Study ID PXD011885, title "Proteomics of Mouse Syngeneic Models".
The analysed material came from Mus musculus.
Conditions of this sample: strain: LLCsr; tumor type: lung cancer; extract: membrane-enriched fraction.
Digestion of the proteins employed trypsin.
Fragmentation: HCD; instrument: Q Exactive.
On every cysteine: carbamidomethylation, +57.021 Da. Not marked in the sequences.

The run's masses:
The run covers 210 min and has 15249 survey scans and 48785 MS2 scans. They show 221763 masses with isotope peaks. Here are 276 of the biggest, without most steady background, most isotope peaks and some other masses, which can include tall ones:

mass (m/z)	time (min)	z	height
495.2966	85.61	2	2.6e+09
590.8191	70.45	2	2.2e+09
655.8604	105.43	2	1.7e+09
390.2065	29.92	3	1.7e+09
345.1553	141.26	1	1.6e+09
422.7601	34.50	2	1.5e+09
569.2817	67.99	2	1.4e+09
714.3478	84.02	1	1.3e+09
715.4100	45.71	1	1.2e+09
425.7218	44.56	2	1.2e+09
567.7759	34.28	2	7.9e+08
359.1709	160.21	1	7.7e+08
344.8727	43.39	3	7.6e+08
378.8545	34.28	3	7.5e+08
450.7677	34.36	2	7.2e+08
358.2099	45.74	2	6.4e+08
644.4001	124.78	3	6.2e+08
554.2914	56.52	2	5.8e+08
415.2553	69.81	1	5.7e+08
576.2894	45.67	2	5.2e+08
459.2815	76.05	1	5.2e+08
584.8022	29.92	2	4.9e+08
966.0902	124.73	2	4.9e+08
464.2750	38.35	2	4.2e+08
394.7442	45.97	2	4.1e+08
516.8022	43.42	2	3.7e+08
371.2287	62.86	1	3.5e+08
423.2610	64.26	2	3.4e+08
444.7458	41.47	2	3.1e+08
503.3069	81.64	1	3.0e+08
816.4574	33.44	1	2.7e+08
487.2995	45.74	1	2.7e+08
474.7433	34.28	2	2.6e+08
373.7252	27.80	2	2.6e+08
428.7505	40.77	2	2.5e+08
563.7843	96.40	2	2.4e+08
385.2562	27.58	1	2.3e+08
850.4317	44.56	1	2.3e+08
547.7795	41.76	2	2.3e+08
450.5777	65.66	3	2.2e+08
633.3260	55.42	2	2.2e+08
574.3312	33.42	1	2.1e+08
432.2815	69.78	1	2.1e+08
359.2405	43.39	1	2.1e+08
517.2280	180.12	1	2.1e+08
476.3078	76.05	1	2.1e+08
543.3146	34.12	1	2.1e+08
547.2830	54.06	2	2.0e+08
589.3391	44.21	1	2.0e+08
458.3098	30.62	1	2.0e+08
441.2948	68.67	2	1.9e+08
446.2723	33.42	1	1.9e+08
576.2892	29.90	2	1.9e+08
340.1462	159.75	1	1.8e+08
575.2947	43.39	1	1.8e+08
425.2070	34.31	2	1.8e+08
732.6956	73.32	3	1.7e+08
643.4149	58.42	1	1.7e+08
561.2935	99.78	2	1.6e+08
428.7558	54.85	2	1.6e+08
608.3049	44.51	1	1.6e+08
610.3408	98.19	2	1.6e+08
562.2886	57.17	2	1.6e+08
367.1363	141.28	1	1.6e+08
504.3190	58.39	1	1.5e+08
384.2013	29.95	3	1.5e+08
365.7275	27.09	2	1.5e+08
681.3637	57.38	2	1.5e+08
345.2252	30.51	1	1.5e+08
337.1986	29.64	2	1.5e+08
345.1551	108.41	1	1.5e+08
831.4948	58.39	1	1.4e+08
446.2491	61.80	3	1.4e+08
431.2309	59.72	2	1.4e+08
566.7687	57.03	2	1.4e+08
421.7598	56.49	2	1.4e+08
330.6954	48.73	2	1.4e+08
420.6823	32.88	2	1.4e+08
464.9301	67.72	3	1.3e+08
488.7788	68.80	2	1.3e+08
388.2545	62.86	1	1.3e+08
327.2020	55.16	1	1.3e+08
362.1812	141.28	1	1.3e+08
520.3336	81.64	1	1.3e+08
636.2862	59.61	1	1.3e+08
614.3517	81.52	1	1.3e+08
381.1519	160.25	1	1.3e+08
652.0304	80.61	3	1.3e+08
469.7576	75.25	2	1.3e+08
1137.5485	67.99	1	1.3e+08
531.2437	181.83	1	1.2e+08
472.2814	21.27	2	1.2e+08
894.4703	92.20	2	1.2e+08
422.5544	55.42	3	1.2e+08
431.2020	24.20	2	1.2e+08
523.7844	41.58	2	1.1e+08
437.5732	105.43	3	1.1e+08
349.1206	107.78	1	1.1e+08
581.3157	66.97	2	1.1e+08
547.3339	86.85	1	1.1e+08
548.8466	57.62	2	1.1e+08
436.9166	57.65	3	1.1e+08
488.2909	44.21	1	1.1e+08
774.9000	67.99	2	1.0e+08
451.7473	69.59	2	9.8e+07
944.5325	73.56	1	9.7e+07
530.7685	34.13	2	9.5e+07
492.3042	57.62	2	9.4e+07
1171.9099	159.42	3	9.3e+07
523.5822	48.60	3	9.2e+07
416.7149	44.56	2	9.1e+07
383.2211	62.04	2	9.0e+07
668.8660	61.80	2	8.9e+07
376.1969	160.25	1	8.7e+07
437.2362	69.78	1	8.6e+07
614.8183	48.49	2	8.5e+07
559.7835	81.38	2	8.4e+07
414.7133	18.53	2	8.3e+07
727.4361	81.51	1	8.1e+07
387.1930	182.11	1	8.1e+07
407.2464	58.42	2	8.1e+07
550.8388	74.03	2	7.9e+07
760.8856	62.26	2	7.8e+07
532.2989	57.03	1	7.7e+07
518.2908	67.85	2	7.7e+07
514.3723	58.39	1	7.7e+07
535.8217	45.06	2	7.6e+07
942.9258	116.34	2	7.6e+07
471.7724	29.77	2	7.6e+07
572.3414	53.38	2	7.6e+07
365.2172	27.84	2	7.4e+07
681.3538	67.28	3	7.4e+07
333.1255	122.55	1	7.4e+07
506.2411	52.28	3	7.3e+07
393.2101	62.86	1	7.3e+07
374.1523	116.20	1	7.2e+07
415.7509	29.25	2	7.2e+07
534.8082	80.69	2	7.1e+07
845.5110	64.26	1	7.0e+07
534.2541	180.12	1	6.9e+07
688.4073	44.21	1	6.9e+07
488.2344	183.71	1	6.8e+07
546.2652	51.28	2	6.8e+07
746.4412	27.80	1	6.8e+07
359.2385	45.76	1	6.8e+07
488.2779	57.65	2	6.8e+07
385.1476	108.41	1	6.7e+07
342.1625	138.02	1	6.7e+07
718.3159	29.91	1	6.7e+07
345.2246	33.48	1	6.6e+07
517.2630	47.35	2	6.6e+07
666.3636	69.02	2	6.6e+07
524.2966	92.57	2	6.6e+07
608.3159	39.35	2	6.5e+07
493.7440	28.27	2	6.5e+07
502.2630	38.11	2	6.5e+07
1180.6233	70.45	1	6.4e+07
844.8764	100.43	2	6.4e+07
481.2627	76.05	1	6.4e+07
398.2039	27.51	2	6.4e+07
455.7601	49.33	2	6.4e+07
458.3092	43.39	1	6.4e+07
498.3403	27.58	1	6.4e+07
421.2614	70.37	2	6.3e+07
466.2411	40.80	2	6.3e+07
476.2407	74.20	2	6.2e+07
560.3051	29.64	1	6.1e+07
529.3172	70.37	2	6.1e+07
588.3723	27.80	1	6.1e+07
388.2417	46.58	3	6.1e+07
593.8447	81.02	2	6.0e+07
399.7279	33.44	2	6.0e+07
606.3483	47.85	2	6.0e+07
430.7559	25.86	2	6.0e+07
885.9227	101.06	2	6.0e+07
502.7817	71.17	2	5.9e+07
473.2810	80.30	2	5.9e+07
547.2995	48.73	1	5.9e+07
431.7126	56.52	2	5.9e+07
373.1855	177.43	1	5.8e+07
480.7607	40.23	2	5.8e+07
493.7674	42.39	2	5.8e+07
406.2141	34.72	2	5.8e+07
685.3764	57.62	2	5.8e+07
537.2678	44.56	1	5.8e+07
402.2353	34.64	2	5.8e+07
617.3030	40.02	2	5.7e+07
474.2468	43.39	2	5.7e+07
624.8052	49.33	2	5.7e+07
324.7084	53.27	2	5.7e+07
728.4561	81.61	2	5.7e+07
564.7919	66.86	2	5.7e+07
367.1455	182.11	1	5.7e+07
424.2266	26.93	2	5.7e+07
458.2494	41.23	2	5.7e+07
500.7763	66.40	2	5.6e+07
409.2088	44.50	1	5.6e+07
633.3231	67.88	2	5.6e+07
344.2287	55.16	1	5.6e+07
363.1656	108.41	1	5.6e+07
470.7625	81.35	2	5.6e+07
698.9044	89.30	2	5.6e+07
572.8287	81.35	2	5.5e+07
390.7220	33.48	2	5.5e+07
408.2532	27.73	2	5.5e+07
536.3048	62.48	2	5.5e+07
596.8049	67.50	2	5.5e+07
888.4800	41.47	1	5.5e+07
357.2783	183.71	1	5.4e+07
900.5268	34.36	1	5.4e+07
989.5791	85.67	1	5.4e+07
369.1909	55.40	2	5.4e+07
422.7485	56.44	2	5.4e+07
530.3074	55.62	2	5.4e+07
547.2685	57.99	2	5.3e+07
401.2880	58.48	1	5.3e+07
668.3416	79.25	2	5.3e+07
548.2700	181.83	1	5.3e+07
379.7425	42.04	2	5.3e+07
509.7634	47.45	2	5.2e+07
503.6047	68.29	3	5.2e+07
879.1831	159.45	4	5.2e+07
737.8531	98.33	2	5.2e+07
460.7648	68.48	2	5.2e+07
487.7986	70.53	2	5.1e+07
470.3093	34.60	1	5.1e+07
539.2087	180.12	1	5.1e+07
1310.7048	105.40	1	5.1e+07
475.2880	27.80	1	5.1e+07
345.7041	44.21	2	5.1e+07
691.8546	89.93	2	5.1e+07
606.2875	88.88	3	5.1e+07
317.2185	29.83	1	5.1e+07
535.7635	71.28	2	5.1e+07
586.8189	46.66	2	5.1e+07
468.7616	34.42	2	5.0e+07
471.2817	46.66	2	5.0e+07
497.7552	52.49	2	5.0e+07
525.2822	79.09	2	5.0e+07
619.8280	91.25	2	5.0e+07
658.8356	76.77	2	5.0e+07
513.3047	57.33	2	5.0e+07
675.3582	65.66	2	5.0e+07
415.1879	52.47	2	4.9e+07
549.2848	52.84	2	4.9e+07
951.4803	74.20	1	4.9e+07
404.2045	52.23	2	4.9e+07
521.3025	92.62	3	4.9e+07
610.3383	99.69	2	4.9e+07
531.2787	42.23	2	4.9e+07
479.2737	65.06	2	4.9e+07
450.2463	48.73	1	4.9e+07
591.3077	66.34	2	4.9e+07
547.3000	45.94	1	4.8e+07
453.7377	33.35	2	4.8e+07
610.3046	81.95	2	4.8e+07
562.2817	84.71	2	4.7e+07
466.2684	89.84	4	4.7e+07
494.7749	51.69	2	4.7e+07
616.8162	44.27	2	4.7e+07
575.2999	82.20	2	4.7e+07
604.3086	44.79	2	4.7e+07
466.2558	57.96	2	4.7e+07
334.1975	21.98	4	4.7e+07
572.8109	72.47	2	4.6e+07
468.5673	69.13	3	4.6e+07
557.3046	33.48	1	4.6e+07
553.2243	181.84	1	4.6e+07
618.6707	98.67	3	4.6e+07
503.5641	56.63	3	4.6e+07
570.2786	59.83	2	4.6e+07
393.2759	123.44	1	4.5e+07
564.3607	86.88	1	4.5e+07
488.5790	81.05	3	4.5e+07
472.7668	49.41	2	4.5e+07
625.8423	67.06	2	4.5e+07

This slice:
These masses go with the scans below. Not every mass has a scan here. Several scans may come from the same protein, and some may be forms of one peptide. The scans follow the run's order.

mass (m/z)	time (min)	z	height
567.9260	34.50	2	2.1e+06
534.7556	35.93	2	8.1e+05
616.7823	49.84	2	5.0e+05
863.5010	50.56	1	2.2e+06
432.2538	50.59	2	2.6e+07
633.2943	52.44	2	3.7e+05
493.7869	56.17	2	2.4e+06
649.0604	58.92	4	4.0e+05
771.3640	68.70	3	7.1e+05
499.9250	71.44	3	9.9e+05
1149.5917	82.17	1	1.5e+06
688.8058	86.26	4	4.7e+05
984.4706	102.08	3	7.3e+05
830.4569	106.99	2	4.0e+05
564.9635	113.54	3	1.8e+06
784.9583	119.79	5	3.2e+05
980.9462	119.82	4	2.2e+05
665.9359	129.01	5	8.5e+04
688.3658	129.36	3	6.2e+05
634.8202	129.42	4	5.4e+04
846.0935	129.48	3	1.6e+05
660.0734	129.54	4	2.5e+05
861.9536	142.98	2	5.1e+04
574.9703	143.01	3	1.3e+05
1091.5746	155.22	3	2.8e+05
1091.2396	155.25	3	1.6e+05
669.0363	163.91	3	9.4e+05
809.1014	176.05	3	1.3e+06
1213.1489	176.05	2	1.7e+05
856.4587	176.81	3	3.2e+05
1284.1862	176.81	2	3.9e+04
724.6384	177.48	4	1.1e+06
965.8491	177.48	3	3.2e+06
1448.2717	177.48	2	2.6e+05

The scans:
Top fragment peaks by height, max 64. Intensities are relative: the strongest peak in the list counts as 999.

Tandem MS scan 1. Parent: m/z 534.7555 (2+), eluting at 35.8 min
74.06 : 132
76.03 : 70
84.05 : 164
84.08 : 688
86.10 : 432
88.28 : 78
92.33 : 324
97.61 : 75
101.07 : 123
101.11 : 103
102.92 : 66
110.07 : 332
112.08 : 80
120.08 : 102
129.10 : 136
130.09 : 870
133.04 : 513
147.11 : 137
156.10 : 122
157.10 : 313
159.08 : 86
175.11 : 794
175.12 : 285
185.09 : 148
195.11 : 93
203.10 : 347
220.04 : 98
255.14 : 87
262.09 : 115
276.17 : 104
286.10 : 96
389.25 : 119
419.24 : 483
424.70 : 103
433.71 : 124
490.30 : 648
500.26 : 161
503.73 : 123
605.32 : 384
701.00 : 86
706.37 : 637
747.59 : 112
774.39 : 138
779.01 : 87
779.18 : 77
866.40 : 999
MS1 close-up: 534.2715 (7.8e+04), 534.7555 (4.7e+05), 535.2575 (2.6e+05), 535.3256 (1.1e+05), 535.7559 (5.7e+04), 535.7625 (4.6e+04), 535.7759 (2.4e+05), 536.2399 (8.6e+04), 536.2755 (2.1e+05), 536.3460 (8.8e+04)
Candidate: TTCTDTLTR
Est. probability: 0.99
Could also be: none close
Interpreted peaks: {"74.06": "a1", "86.10": "imm(L/I)", "133.04": "imm(C(cam))", "175.11": "a2", "175.12": "y1", "185.09": "b2-18", "203.10": "b2", "262.09": "internal TC", "276.17": "y2", "389.25": "y3", "424.70": "y7-18(2+)", "433.71": "y7(2+)", "490.30": "y4", "605.32": "y5", "706.37": "y6", "866.40": "y7"}

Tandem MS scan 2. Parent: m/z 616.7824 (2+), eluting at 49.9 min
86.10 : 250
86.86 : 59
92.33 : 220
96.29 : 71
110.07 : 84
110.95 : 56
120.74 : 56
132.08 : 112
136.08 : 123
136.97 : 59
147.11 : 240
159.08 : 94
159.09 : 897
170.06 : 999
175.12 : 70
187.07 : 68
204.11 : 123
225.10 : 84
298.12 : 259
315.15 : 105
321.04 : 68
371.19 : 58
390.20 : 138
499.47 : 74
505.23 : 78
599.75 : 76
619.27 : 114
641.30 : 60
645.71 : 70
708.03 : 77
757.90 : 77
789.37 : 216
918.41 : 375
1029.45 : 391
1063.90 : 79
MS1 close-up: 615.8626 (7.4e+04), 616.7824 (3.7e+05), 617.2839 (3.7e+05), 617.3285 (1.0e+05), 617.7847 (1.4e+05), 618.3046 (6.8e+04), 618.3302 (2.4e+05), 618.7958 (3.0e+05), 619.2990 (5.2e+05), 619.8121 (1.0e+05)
Candidate: WQEGLNDNEK
Est. probability: 0.99
Could also be: none close
Interpreted peaks: {"86.10": "imm(L/I)", "147.11": "y1", "159.09": "imm(W)", "187.07": "internal EG", "298.12": "b2-17", "315.15": "b2", "390.20": "y3", "505.23": "y4", "619.27": "y5", "789.37": "y7", "918.41": "y8", "1029.45": "y9-17"}

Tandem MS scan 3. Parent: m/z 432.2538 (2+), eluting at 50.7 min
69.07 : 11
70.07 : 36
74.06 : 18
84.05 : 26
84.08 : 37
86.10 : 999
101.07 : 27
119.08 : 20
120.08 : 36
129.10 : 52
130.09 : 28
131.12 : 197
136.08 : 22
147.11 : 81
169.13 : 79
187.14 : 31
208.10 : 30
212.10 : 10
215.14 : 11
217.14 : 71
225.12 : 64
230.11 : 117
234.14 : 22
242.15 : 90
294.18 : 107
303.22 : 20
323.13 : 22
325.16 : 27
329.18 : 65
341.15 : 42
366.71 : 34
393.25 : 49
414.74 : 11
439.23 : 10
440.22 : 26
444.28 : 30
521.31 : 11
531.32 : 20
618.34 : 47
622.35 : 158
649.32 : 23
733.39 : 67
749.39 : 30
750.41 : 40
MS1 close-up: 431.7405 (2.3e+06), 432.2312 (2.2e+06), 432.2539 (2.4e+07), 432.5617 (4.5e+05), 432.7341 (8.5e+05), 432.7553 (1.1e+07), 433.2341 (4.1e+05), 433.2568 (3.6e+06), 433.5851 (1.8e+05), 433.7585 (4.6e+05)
Candidate: LQTQVFK
Est. probability: 0.99
Could also be: none close
Interpreted peaks: {"74.06": "imm(T)", "84.05": "imm(Q-17)", "84.08": "imm(K-17)", "86.10": "imm(L/I)", "101.07": "imm(Q)", "120.08": "imm(F)", "129.10": "y1-18", "130.09": "y1-17", "147.11": "y1", "212.10": "internal QT-18", "225.12": "b2-17", "230.11": "internal QT", "242.15": "b2", "294.18": "y2", "329.18": "internal TQV", "366.71": "y6-18(2+)", "393.25": "y3", "521.31": "y4", "622.35": "y5", "733.39": "y6-17", "750.41": "y6"}

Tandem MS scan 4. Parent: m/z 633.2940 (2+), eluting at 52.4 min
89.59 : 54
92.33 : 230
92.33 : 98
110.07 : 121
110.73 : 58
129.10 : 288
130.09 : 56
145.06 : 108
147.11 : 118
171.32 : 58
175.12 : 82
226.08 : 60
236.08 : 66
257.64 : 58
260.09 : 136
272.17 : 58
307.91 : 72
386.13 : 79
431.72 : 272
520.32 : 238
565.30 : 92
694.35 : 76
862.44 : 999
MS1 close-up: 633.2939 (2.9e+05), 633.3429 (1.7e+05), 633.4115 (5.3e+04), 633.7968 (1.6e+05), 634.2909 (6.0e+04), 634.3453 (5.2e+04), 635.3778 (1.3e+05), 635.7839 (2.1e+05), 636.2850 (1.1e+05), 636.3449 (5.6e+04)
Candidate: unassigned

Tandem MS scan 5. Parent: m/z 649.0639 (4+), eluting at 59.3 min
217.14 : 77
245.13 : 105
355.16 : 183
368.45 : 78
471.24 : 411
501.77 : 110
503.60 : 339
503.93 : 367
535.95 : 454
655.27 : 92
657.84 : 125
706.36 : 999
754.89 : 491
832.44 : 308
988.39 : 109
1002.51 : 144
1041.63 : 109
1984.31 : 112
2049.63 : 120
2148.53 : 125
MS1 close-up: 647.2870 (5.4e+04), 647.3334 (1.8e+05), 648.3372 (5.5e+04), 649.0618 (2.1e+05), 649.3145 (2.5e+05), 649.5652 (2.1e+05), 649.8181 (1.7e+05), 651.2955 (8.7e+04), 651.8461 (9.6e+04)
Candidate: SGSPEQESWPPPPTNPGASHHAAVR
Est. probability: 0.60
Could also be: other [0.40]
Interpreted peaks: {"355.16": "internal PEQ", "471.24": "y14(3+)", "501.77": "y10(2+)", "503.60": "y15(3+)", "503.93": "y15(3+) isotope", "535.95": "y16(3+)", "657.84": "y13(2+)", "706.36": "y14(2+)", "754.89": "y15(2+)", "988.39": "b9", "1002.51": "y10"}

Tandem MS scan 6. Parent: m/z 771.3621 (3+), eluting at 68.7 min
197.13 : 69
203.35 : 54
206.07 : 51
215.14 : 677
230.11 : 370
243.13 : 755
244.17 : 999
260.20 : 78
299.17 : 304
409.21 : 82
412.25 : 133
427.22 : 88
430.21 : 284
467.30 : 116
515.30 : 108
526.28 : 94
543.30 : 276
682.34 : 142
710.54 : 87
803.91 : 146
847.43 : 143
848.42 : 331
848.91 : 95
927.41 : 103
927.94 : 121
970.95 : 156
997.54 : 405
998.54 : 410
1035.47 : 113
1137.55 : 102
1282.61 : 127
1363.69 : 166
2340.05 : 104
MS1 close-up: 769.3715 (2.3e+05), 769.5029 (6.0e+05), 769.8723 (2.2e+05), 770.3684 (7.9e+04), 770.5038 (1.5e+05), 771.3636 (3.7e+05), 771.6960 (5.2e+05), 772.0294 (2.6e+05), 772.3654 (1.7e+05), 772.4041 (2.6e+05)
Candidate: LEESCSGSVSSTYSHSALSVPK
Est. probability: 0.90
Could also be: none close
Interpreted peaks: {"197.13": "internal VP", "215.14": "a2", "243.13": "b2", "244.17": "y2", "412.25": "y4-18", "682.34": "y13(2+)", "803.91": "y16(2+)", "847.43": "y17(2+)", "970.95": "y19(2+)", "1035.47": "y20(2+)", "1363.69": "y13"}

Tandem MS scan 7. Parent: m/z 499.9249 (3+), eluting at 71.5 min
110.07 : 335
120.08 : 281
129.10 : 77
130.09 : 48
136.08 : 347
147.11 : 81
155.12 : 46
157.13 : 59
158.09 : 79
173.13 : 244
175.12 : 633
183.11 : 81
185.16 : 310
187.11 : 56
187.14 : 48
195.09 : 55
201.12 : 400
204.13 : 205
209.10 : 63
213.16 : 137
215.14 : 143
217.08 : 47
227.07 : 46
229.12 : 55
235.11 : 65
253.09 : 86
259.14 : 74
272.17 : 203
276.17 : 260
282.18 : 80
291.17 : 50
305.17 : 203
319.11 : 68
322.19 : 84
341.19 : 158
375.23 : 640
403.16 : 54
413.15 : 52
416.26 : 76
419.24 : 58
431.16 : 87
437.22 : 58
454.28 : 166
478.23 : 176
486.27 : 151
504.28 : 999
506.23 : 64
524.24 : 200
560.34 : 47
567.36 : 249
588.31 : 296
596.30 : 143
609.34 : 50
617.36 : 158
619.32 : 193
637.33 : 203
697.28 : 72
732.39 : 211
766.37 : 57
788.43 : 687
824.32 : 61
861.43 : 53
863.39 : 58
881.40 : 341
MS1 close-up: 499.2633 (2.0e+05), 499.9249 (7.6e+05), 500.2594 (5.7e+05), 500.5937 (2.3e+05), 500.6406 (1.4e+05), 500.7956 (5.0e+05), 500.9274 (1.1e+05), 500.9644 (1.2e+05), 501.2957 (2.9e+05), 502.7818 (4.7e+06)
Candidate: LAHDSLEDLEVTR
Est. probability: 0.99
Could also be: none close
Interpreted peaks: {"110.07": "imm(H)", "157.13": "a2", "158.09": "y1-17", "173.13": "internal SL-28", "175.12": "y1", "183.11": "internal SL-18", "201.12": "internal SL", "209.10": "internal AH", "229.12": "internal DL", "253.09": "internal HD", "259.14": "y2-17", "276.17": "y2", "322.19": "b3", "375.23": "y3", "437.22": "b4", "486.27": "y4-18", "504.28": "y4", "506.23": "b5-18", "524.24": "b5", "609.34": "a6", "617.36": "y5", "619.32": "b6-18", "637.33": "b6", "732.39": "y6", "766.37": "b7", "861.43": "y7", "863.39": "b8-18", "881.40": "b8"}

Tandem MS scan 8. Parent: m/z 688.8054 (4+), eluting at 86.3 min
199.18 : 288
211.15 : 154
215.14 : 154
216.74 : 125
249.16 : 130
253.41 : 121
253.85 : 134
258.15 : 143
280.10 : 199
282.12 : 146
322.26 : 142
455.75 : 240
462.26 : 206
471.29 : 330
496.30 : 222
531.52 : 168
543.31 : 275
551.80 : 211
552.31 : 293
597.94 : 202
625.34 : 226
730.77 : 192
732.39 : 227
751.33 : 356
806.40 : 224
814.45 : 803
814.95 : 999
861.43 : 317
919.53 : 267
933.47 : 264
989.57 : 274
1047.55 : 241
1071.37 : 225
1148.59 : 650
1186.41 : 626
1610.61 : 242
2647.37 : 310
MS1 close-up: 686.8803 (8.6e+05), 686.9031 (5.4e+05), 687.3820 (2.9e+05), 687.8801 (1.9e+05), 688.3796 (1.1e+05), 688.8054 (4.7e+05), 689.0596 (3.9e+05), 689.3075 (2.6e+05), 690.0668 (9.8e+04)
Candidate: LKPHQVDGVQFMWDCCCESVEK
Est. probability: 0.90
Could also be: none close
Interpreted peaks: {"258.15": "y2-18", "462.26": "y4", "551.80": "b10(2+)", "625.34": "b11(2+)", "751.33": "y6", "1071.37": "y8", "1186.41": "y9"}

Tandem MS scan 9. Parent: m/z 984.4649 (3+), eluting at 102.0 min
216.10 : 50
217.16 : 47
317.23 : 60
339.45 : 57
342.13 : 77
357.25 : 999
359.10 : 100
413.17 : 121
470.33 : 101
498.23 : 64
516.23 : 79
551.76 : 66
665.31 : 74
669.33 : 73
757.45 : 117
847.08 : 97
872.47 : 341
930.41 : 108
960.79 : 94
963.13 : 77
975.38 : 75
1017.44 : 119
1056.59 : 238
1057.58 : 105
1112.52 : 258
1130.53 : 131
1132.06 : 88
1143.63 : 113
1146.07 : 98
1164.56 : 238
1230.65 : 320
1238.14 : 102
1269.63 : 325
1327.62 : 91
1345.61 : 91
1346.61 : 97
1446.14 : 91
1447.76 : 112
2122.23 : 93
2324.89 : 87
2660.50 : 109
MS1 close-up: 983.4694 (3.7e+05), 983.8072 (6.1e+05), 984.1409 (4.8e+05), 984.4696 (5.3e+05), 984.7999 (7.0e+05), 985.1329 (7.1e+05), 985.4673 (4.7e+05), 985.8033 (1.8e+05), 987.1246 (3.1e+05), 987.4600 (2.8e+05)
Candidate: INWHYTDSLSQCSESSAIDSEAIPIK
Est. probability: 0.90
Could also be: none close
Interpreted peaks: {"216.10": "internal SQ", "357.25": "y3", "470.33": "y4", "757.45": "y7", "872.47": "y8", "930.41": "b7", "1017.44": "b8", "1056.59": "y10", "1112.52": "b9-18", "1130.53": "b9", "1143.63": "y11", "1230.65": "y12", "1327.62": "b11-18", "1345.61": "b11", "1346.61": "b24(2+)"}

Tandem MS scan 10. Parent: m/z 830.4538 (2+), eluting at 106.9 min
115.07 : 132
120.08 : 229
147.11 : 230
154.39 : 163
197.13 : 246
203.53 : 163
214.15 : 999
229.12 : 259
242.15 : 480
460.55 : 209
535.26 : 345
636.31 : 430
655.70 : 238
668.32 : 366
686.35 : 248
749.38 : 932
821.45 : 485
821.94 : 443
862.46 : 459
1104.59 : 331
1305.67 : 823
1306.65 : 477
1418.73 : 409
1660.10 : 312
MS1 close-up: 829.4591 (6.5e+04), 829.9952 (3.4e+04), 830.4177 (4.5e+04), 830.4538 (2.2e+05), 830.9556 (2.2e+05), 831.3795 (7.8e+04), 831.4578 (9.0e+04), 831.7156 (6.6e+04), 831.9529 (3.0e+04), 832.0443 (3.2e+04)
Candidate: QLLSNELLLTQMEK
Est. probability: 0.99
Could also be: none close
Interpreted peaks: {"147.11": "y1", "214.15": "a2", "242.15": "b2", "535.26": "y4", "636.31": "y5", "668.32": "b6-17", "749.38": "y6", "821.45": "prec-18(2+)", "821.94": "prec-17(2+)", "862.46": "y7", "1104.59": "y9", "1305.67": "y11", "1418.73": "y12"}

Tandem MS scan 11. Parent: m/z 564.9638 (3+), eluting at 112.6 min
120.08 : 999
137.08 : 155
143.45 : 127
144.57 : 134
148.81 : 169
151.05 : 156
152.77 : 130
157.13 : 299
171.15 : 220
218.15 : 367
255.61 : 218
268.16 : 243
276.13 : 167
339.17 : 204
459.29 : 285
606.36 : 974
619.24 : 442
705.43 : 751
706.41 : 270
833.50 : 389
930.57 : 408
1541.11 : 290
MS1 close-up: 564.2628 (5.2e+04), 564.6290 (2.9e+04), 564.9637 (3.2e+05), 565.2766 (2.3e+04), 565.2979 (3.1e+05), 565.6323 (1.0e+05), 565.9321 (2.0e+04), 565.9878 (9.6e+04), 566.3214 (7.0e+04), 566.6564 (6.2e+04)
Candidate: NDFQNLQQVFLQAK
Est. probability: 0.90
Could also be: none close
Interpreted peaks: {"120.08": "imm(F)", "218.15": "y2", "276.13": "internal FQ", "459.29": "y4", "606.36": "y5", "619.24": "b5", "705.43": "y6", "833.50": "y7"}

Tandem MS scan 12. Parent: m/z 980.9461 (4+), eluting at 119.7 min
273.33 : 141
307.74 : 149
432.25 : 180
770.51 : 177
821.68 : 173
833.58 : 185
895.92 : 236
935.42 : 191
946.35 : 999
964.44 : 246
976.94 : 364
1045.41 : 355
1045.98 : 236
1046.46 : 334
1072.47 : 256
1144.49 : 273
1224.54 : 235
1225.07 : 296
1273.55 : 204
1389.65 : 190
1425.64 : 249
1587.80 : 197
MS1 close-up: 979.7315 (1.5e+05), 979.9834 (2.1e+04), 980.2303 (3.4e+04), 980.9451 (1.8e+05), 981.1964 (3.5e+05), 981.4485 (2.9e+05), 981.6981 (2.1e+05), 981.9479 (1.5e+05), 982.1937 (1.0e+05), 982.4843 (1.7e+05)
Candidate: RDDNNESDVVESLDEIYHTGTFAQIHEMQDLGDK
Est. probability: 0.90
Could also be: none close
Interpreted peaks: {"432.25": "y4", "895.92": "y16(2+)", "935.42": "y8", "946.35": "b8", "964.44": "y17(2+)", "1045.41": "b9", "1045.98": "y18(2+)", "1072.47": "y9", "1144.49": "b10", "1224.54": "y21(2+)", "1273.55": "b11"}

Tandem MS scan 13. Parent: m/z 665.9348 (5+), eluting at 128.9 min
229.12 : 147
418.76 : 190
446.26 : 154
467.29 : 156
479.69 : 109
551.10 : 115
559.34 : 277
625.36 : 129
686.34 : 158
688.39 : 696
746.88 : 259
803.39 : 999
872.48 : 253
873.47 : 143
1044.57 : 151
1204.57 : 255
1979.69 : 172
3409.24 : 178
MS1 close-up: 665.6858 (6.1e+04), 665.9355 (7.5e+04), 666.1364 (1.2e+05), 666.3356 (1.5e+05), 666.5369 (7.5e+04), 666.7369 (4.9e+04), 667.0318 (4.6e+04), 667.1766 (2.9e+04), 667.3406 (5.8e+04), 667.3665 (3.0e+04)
Candidate: RRPVVVEPISDEDWHLFCGDMVEILEGK
Est. probability: 0.90
Could also be: none close
Interpreted peaks: {"229.12": "internal VE", "418.76": "b7(2+)", "446.26": "y4", "467.29": "b8(2+)", "559.34": "y5", "688.39": "y6", "746.88": "b13(2+)", "803.39": "b20(3+)", "1204.57": "b20(2+)"}

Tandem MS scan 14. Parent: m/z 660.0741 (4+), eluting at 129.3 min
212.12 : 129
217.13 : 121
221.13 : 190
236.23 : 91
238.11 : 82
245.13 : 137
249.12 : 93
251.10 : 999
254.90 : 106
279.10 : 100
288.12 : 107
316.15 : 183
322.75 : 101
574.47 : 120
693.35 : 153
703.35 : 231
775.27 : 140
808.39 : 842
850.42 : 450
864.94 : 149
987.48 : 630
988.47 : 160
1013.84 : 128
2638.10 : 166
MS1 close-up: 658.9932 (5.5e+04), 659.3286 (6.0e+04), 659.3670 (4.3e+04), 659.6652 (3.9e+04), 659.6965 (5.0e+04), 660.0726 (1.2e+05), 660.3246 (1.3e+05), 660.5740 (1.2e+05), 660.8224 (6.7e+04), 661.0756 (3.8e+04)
Candidate: DYSDLAPFITEGLEVHFVEHYR
Est. probability: 0.90
Could also be: none close
Interpreted peaks: {"217.13": "internal PF-28", "245.13": "internal PF", "251.10": "a2", "279.10": "b2", "288.12": "internal TEG", "316.15": "internal SDL", "693.35": "y11(2+)", "703.35": "y5", "808.39": "y13(2+)", "850.42": "y6", "864.94": "y14(2+)", "987.48": "y7"}

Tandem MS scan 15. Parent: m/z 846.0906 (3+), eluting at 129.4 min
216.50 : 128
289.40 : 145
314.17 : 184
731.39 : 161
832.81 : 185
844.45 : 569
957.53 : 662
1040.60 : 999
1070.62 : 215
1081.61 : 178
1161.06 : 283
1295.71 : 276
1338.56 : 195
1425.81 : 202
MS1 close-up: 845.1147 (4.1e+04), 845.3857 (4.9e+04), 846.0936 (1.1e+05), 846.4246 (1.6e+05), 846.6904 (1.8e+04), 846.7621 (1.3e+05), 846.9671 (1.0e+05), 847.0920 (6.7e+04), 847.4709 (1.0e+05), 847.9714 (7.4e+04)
Candidate: VVDASEDEHELNQLLNEALLER
Est. probability: 0.90
Could also be: none close
Interpreted peaks: {"314.17": "b3", "844.45": "y7", "957.53": "y8", "1070.62": "y9", "1161.06": "y20-17(2+)", "1295.71": "y11-17", "1338.56": "b12", "1425.81": "y12"}

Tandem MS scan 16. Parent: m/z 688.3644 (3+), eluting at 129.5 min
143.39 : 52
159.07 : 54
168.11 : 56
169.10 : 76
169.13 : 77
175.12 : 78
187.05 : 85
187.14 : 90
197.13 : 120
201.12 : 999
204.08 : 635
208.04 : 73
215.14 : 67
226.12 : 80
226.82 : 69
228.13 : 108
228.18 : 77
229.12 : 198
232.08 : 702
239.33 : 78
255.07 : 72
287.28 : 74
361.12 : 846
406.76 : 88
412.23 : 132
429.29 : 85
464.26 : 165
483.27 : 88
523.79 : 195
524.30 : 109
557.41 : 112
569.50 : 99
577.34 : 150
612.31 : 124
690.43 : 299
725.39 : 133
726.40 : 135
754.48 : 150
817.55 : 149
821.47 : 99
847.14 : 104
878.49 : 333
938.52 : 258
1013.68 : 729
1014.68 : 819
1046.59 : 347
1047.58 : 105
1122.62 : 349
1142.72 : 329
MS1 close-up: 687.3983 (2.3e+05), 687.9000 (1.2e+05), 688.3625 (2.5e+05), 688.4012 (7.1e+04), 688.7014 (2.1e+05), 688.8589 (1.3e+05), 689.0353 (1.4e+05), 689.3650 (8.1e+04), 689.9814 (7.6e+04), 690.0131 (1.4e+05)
Candidate: DLEENLNIAINVIEAHQK
Est. probability: 0.90
Could also be: none close
Interpreted peaks: {"201.12": "a2", "229.12": "b2", "412.23": "y3", "483.27": "y4", "612.31": "y5", "725.39": "y6", "938.52": "y8", "1122.62": "y10"}
Another precursor seems to contribute: VDDPAGMLLAAFR (2+, m/z 688.36): y1 175.12, y4 464.26, y5 577.34, y6 690.43, y7 821.47, y8 878.49

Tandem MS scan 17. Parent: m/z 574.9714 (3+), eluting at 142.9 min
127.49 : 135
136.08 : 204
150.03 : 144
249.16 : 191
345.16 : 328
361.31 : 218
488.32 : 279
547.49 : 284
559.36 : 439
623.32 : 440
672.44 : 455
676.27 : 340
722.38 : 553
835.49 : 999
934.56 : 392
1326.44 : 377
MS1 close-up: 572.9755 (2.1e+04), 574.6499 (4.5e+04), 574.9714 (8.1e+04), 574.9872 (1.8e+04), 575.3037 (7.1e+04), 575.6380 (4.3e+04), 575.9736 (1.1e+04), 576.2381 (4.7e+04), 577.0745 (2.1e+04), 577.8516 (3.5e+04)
Candidate: CALMEALVLVSNQFK
Est. probability: 0.90
Could also be: none close
Interpreted peaks: {"345.16": "b3", "623.32": "y5", "676.27": "b6", "722.38": "y6"}

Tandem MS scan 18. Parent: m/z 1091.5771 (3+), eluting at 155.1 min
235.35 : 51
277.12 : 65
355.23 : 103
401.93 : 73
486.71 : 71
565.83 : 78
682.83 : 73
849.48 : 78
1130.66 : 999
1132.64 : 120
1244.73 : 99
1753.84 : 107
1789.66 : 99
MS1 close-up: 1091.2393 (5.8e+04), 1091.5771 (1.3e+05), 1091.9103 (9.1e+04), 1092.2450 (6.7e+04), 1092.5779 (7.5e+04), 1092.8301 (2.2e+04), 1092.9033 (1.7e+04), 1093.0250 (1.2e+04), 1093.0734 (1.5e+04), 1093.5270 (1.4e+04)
Candidate: QLLPEPTTAGNQEMELFELPAIYEIGIVR at M+1
Est. probability: 0.55
Could also be: other [0.45]
Interpreted peaks: {"277.12": "internal FE", "355.23": "b3", "565.83": "y10(2+)", "849.48": "y7", "1130.66": "y10"}

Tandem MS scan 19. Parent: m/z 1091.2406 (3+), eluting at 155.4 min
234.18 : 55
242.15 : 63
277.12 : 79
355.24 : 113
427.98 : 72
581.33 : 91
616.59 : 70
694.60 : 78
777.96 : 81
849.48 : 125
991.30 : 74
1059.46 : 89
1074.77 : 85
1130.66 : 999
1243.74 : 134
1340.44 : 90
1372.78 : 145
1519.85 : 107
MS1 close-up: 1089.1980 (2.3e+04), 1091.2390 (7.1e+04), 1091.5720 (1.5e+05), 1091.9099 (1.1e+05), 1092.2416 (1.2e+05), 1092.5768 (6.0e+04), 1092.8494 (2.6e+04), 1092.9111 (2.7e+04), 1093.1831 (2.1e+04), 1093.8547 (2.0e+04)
Candidate: QLLPEPTTAGNQEMELFELPAIYEIGIVR
Est. probability: 0.90
Could also be: none close
Interpreted peaks: {"242.15": "b2", "277.12": "internal FE", "355.24": "b3", "581.33": "b5", "849.48": "y7", "1130.66": "y10", "1243.74": "y11", "1372.78": "y12", "1519.85": "y13"}

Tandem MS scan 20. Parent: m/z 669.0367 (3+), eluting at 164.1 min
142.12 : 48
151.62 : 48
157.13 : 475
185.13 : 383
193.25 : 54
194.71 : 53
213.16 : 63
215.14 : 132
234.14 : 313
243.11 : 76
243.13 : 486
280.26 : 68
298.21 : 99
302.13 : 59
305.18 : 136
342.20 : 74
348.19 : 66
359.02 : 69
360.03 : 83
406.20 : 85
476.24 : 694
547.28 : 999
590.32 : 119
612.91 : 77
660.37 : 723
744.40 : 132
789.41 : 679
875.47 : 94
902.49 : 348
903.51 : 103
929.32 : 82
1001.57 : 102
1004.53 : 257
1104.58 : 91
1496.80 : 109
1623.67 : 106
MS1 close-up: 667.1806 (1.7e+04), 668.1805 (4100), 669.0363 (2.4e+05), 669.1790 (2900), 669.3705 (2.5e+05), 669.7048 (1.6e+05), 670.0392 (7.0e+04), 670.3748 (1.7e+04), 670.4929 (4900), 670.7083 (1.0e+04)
Candidate: AILEYLTAEVLELAGNASK
Est. probability: 0.99
Could also be: none close
Interpreted peaks: {"157.13": "a2", "185.13": "b2", "213.16": "internal VL", "215.14": "internal LT", "234.14": "y2", "243.13": "internal LE", "298.21": "b3", "302.13": "internal TAE", "305.18": "y3", "406.20": "internal LEY", "476.24": "y5", "547.28": "y6", "590.32": "b5", "660.37": "y7", "789.41": "y8", "902.49": "y9", "1001.57": "y10", "1004.53": "b9"}

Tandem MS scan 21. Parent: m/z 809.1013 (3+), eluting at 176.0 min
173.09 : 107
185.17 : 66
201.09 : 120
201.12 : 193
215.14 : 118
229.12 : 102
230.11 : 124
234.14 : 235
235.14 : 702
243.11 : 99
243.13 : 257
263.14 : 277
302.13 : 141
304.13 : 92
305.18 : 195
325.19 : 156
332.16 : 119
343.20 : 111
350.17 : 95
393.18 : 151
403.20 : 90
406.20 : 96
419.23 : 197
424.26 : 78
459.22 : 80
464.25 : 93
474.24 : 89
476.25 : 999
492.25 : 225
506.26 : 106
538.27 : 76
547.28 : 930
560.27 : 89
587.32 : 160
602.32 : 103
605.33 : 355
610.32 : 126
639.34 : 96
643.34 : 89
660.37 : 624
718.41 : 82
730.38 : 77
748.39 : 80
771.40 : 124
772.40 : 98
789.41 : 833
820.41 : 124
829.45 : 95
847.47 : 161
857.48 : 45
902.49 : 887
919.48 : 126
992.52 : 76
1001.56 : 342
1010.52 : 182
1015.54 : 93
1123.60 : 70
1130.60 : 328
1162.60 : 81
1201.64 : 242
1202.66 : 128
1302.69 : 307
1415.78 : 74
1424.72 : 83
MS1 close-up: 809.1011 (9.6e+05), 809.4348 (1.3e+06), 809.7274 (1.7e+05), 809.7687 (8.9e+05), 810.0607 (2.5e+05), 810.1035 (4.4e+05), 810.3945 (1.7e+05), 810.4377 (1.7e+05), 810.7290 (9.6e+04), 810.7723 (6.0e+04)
Compared with scan 20, this peptide measures about 420.19 Da heavier. Recurring here: scan 20's y2, y3, y5, y6, y7, y8, y9 and y10. Shifted by that mass: scan 20's b2 to 605.33 (b6 here), b3 to 718.41 (b7 here), b5 to 1010.52 (b9 here), b9 to 1424.72 (b13 here).
Candidate: VYSAAILEYLTAEVLELAGNASK
Est. probability: 0.99
Could also be: none close
Interpreted peaks: {"173.09": "internal TA", "201.09": "internal AE", "201.12": "internal EV-28", "215.14": "internal LT", "229.12": "internal EV", "230.11": "y5-17(2+)", "234.14": "y2", "235.14": "a2", "243.11": "internal AGN", "243.13": "internal LE", "263.14": "b2", "302.13": "internal TAE", "305.18": "y3", "332.16": "b3-18", "343.20": "internal SAAI", "350.17": "b3", "393.18": "internal YSAA", "403.20": "b4-18", "406.20": "internal LEY", "419.23": "y4", "459.22": "y5-17", "464.25": "a5", "474.24": "b5-18", "476.25": "y5", "492.25": "b5", "547.28": "y6", "587.32": "b6-18", "605.33": "b6", "643.34": "y7-17", "660.37": "y7", "718.41": "b7", "771.40": "y8-18", "789.41": "y8", "829.45": "b8-18", "902.49": "y9", "992.52": "b9-18", "1001.56": "y10", "1010.52": "b9", "1123.60": "b10", "1130.60": "y11", "1201.64": "y12", "1302.69": "y13", "1415.78": "y14", "1424.72": "b13"}

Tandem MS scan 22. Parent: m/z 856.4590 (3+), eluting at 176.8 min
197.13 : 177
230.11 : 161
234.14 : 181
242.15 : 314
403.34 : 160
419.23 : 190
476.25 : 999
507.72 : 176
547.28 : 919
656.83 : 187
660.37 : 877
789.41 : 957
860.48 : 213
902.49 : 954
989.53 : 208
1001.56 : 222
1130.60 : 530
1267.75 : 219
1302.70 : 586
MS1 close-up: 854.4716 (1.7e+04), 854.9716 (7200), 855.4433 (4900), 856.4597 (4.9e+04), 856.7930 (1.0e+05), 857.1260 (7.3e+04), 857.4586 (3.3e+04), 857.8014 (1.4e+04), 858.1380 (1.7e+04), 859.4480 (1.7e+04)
Relative to scan 21, this peptide measures about 142.07 Da heavier. Recurring here: that scan's y5, y6, y7, y8, y9, y10, y11 and y13. Moved by the same mass: scan 21's b7 to 860.48 (b9 here).
Candidate: AAVYSAAILEYLTAEVLELAGNASK
Est. probability: 0.99
Could also be: none close
Interpreted peaks: {"230.11": "y5-17(2+)", "234.14": "y2", "242.15": "b3", "419.23": "y4", "476.25": "y5", "547.28": "y6", "660.37": "y7", "789.41": "y8", "860.48": "b9", "902.49": "y9", "989.53": "b10", "1001.56": "y10", "1130.60": "y11", "1302.70": "y13"}

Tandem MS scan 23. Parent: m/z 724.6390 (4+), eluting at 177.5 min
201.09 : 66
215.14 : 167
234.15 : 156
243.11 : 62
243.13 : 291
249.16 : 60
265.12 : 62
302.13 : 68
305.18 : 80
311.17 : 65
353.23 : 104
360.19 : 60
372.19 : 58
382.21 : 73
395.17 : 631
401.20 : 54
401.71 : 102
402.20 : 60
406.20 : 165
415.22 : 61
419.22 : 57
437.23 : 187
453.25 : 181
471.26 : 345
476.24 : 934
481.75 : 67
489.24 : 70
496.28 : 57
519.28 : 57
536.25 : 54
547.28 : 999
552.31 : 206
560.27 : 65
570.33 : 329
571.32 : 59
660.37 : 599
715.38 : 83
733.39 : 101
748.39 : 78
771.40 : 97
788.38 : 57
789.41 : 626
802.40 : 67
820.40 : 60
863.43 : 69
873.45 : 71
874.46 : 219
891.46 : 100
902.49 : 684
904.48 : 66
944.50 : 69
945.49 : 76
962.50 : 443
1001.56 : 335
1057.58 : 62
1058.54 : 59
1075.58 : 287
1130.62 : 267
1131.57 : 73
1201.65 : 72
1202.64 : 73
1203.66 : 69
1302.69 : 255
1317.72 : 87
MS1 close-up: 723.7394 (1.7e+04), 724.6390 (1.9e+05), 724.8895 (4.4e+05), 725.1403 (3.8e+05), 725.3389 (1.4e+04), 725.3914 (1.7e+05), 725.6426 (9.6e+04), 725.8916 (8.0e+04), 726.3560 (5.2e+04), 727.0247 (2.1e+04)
Compared with scan 22, the neutral mass is about 328.17 Da heavier. The peaks in common include that scan's y5, y6, y7, y8, y9, y10, y11 and y13. Moved by the same mass: that scan's b3 to 570.33 (b7 here), b10 to 1317.72 (b14 here).
Candidate: VGATAAVYSAAILEYLTAEVLELAGNASK
Est. probability: 0.99
Could also be: none close
Interpreted peaks: {"201.09": "internal AE", "215.14": "internal LT", "234.15": "y2", "243.11": "internal AGN", "243.13": "internal LE", "302.13": "internal TAE", "305.18": "y3", "311.17": "b4-18", "382.21": "b5-18", "401.20": "internal TAEV", "402.20": "y4-17", "406.20": "internal LEY", "419.22": "y4", "453.25": "b6-18", "471.26": "b6", "476.24": "y5", "519.28": "internal ILEY", "547.28": "y6", "552.31": "b7-18", "570.33": "b7", "660.37": "y7", "715.38": "b8-18", "733.39": "b8", "771.40": "y8-18", "789.41": "y8", "802.40": "b9-18", "873.45": "b10-18", "891.46": "b10", "902.49": "y9", "944.50": "b11-18", "962.50": "b11", "1001.56": "y10", "1057.58": "b12-18", "1075.58": "b12", "1130.62": "y11", "1201.65": "y12", "1302.69": "y13", "1317.72": "b14"}

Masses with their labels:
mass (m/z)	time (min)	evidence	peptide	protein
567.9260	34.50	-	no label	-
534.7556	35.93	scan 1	TTCTDTLTR	Colec12
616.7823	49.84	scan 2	WQEGLNDNEK	Atrx
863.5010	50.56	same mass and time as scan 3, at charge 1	LQTQVFK	Rps9
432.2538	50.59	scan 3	LQTQVFK	Rps9
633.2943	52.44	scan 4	no label	-
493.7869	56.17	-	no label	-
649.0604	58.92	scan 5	SGSPEQESWPPPPTNPGASHHAAVR (uncertain)	Nagpa, if the peptide is right
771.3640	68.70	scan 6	LEESCSGSVSSTYSHSALSVPK	Atrx
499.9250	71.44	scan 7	LAHDSLEDLEVTR	Atp13a3
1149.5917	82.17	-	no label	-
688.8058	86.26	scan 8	LKPHQVDGVQFMWDCCCESVEK	Atrx
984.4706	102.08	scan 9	INWHYTDSLSQCSESSAIDSEAIPIK	Atp13a3
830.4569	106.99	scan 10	QLLSNELLLTQMEK	Xpo5
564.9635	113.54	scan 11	NDFQNLQQVFLQAK	Colec12
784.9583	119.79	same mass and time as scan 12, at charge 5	RDDNNESDVVESLDEIYHTGTFAQIHEMQDLGDK	Lonp1
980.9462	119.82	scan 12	RDDNNESDVVESLDEIYHTGTFAQIHEMQDLGDK	Lonp1
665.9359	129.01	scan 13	RRPVVVEPISDEDWHLFCGDMVEILEGK	Mrpl24
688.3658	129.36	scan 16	DLEENLNIAINVIEAHQK	Atxn10
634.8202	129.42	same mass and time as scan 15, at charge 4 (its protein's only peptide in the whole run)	VVDASEDEHELNQLLNEALLER	Adcy3 (rests on one peptide)
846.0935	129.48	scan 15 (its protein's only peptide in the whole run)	VVDASEDEHELNQLLNEALLER	Adcy3 (rests on one peptide)
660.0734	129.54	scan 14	DYSDLAPFITEGLEVHFVEHYR	Lonp1
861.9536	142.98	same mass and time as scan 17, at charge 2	CALMEALVLVSNQFK	Xpo5
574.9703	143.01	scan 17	CALMEALVLVSNQFK	Xpo5
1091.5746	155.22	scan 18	QLLPEPTTAGNQEMELFELPAIYEIGIVR at M+1 (uncertain)	Atp13a3, if the peptide is right
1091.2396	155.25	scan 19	QLLPEPTTAGNQEMELFELPAIYEIGIVR	Atp13a3
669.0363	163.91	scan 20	AILEYLTAEVLELAGNASK	H2az1 (or a close relative)
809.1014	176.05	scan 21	VYSAAILEYLTAEVLELAGNASK	H2az1 (or a close relative)
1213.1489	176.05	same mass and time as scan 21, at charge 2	VYSAAILEYLTAEVLELAGNASK	H2az1 (or a close relative)
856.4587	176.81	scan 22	AAVYSAAILEYLTAEVLELAGNASK	H2az1 (or a close relative)
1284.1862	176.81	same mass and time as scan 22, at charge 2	AAVYSAAILEYLTAEVLELAGNASK	H2az1 (or a close relative)
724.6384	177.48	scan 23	VGATAAVYSAAILEYLTAEVLELAGNASK	H2az1 (or a close relative)
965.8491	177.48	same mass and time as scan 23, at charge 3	VGATAAVYSAAILEYLTAEVLELAGNASK	H2az1 (or a close relative)
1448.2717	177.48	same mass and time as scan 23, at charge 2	VGATAAVYSAAILEYLTAEVLELAGNASK	H2az1 (or a close relative)

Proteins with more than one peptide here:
- Scans 1 and 11: 2 peptides of Collectin-12 (Colec12, Q8K4Q8). These scans cover residues 239-252 and 369-377 of its 742 residues.
- Scans 2, 6 and 8: 3 peptides of Transcriptional regulator ATRX (Atrx, Q61687). These scans cover residues 330-351, 1545-1566 and 1626-1635 of its 2476 residues.
- Scans 7, 9 and 19: 3 peptides of Polyamine-transporting ATPase 13A3 (Atp13a3, Q5XF89). These scans cover residues 592-620 and 783-821 of its 1219 residues. Scan 18 may belong here too.
- Scans 10 and 17: 2 peptides of Exportin-5 (Xpo5, Q924C1). These scans cover residues 632-660 of its 1204 residues.
- Scans 12 and 14: 2 peptides of Lon protease homolog, mitochondrial (Lonp1, Q8CGK3). These scans cover residues 158-191 and 908-929 of its 949 residues.
- Scans 20, 21, 22 and 23: 4 peptides of Histone H2A.Z (H2az1, P0C0S6). These scans cover residues 47-75 of its 128 residues. Each could also come from a close relative.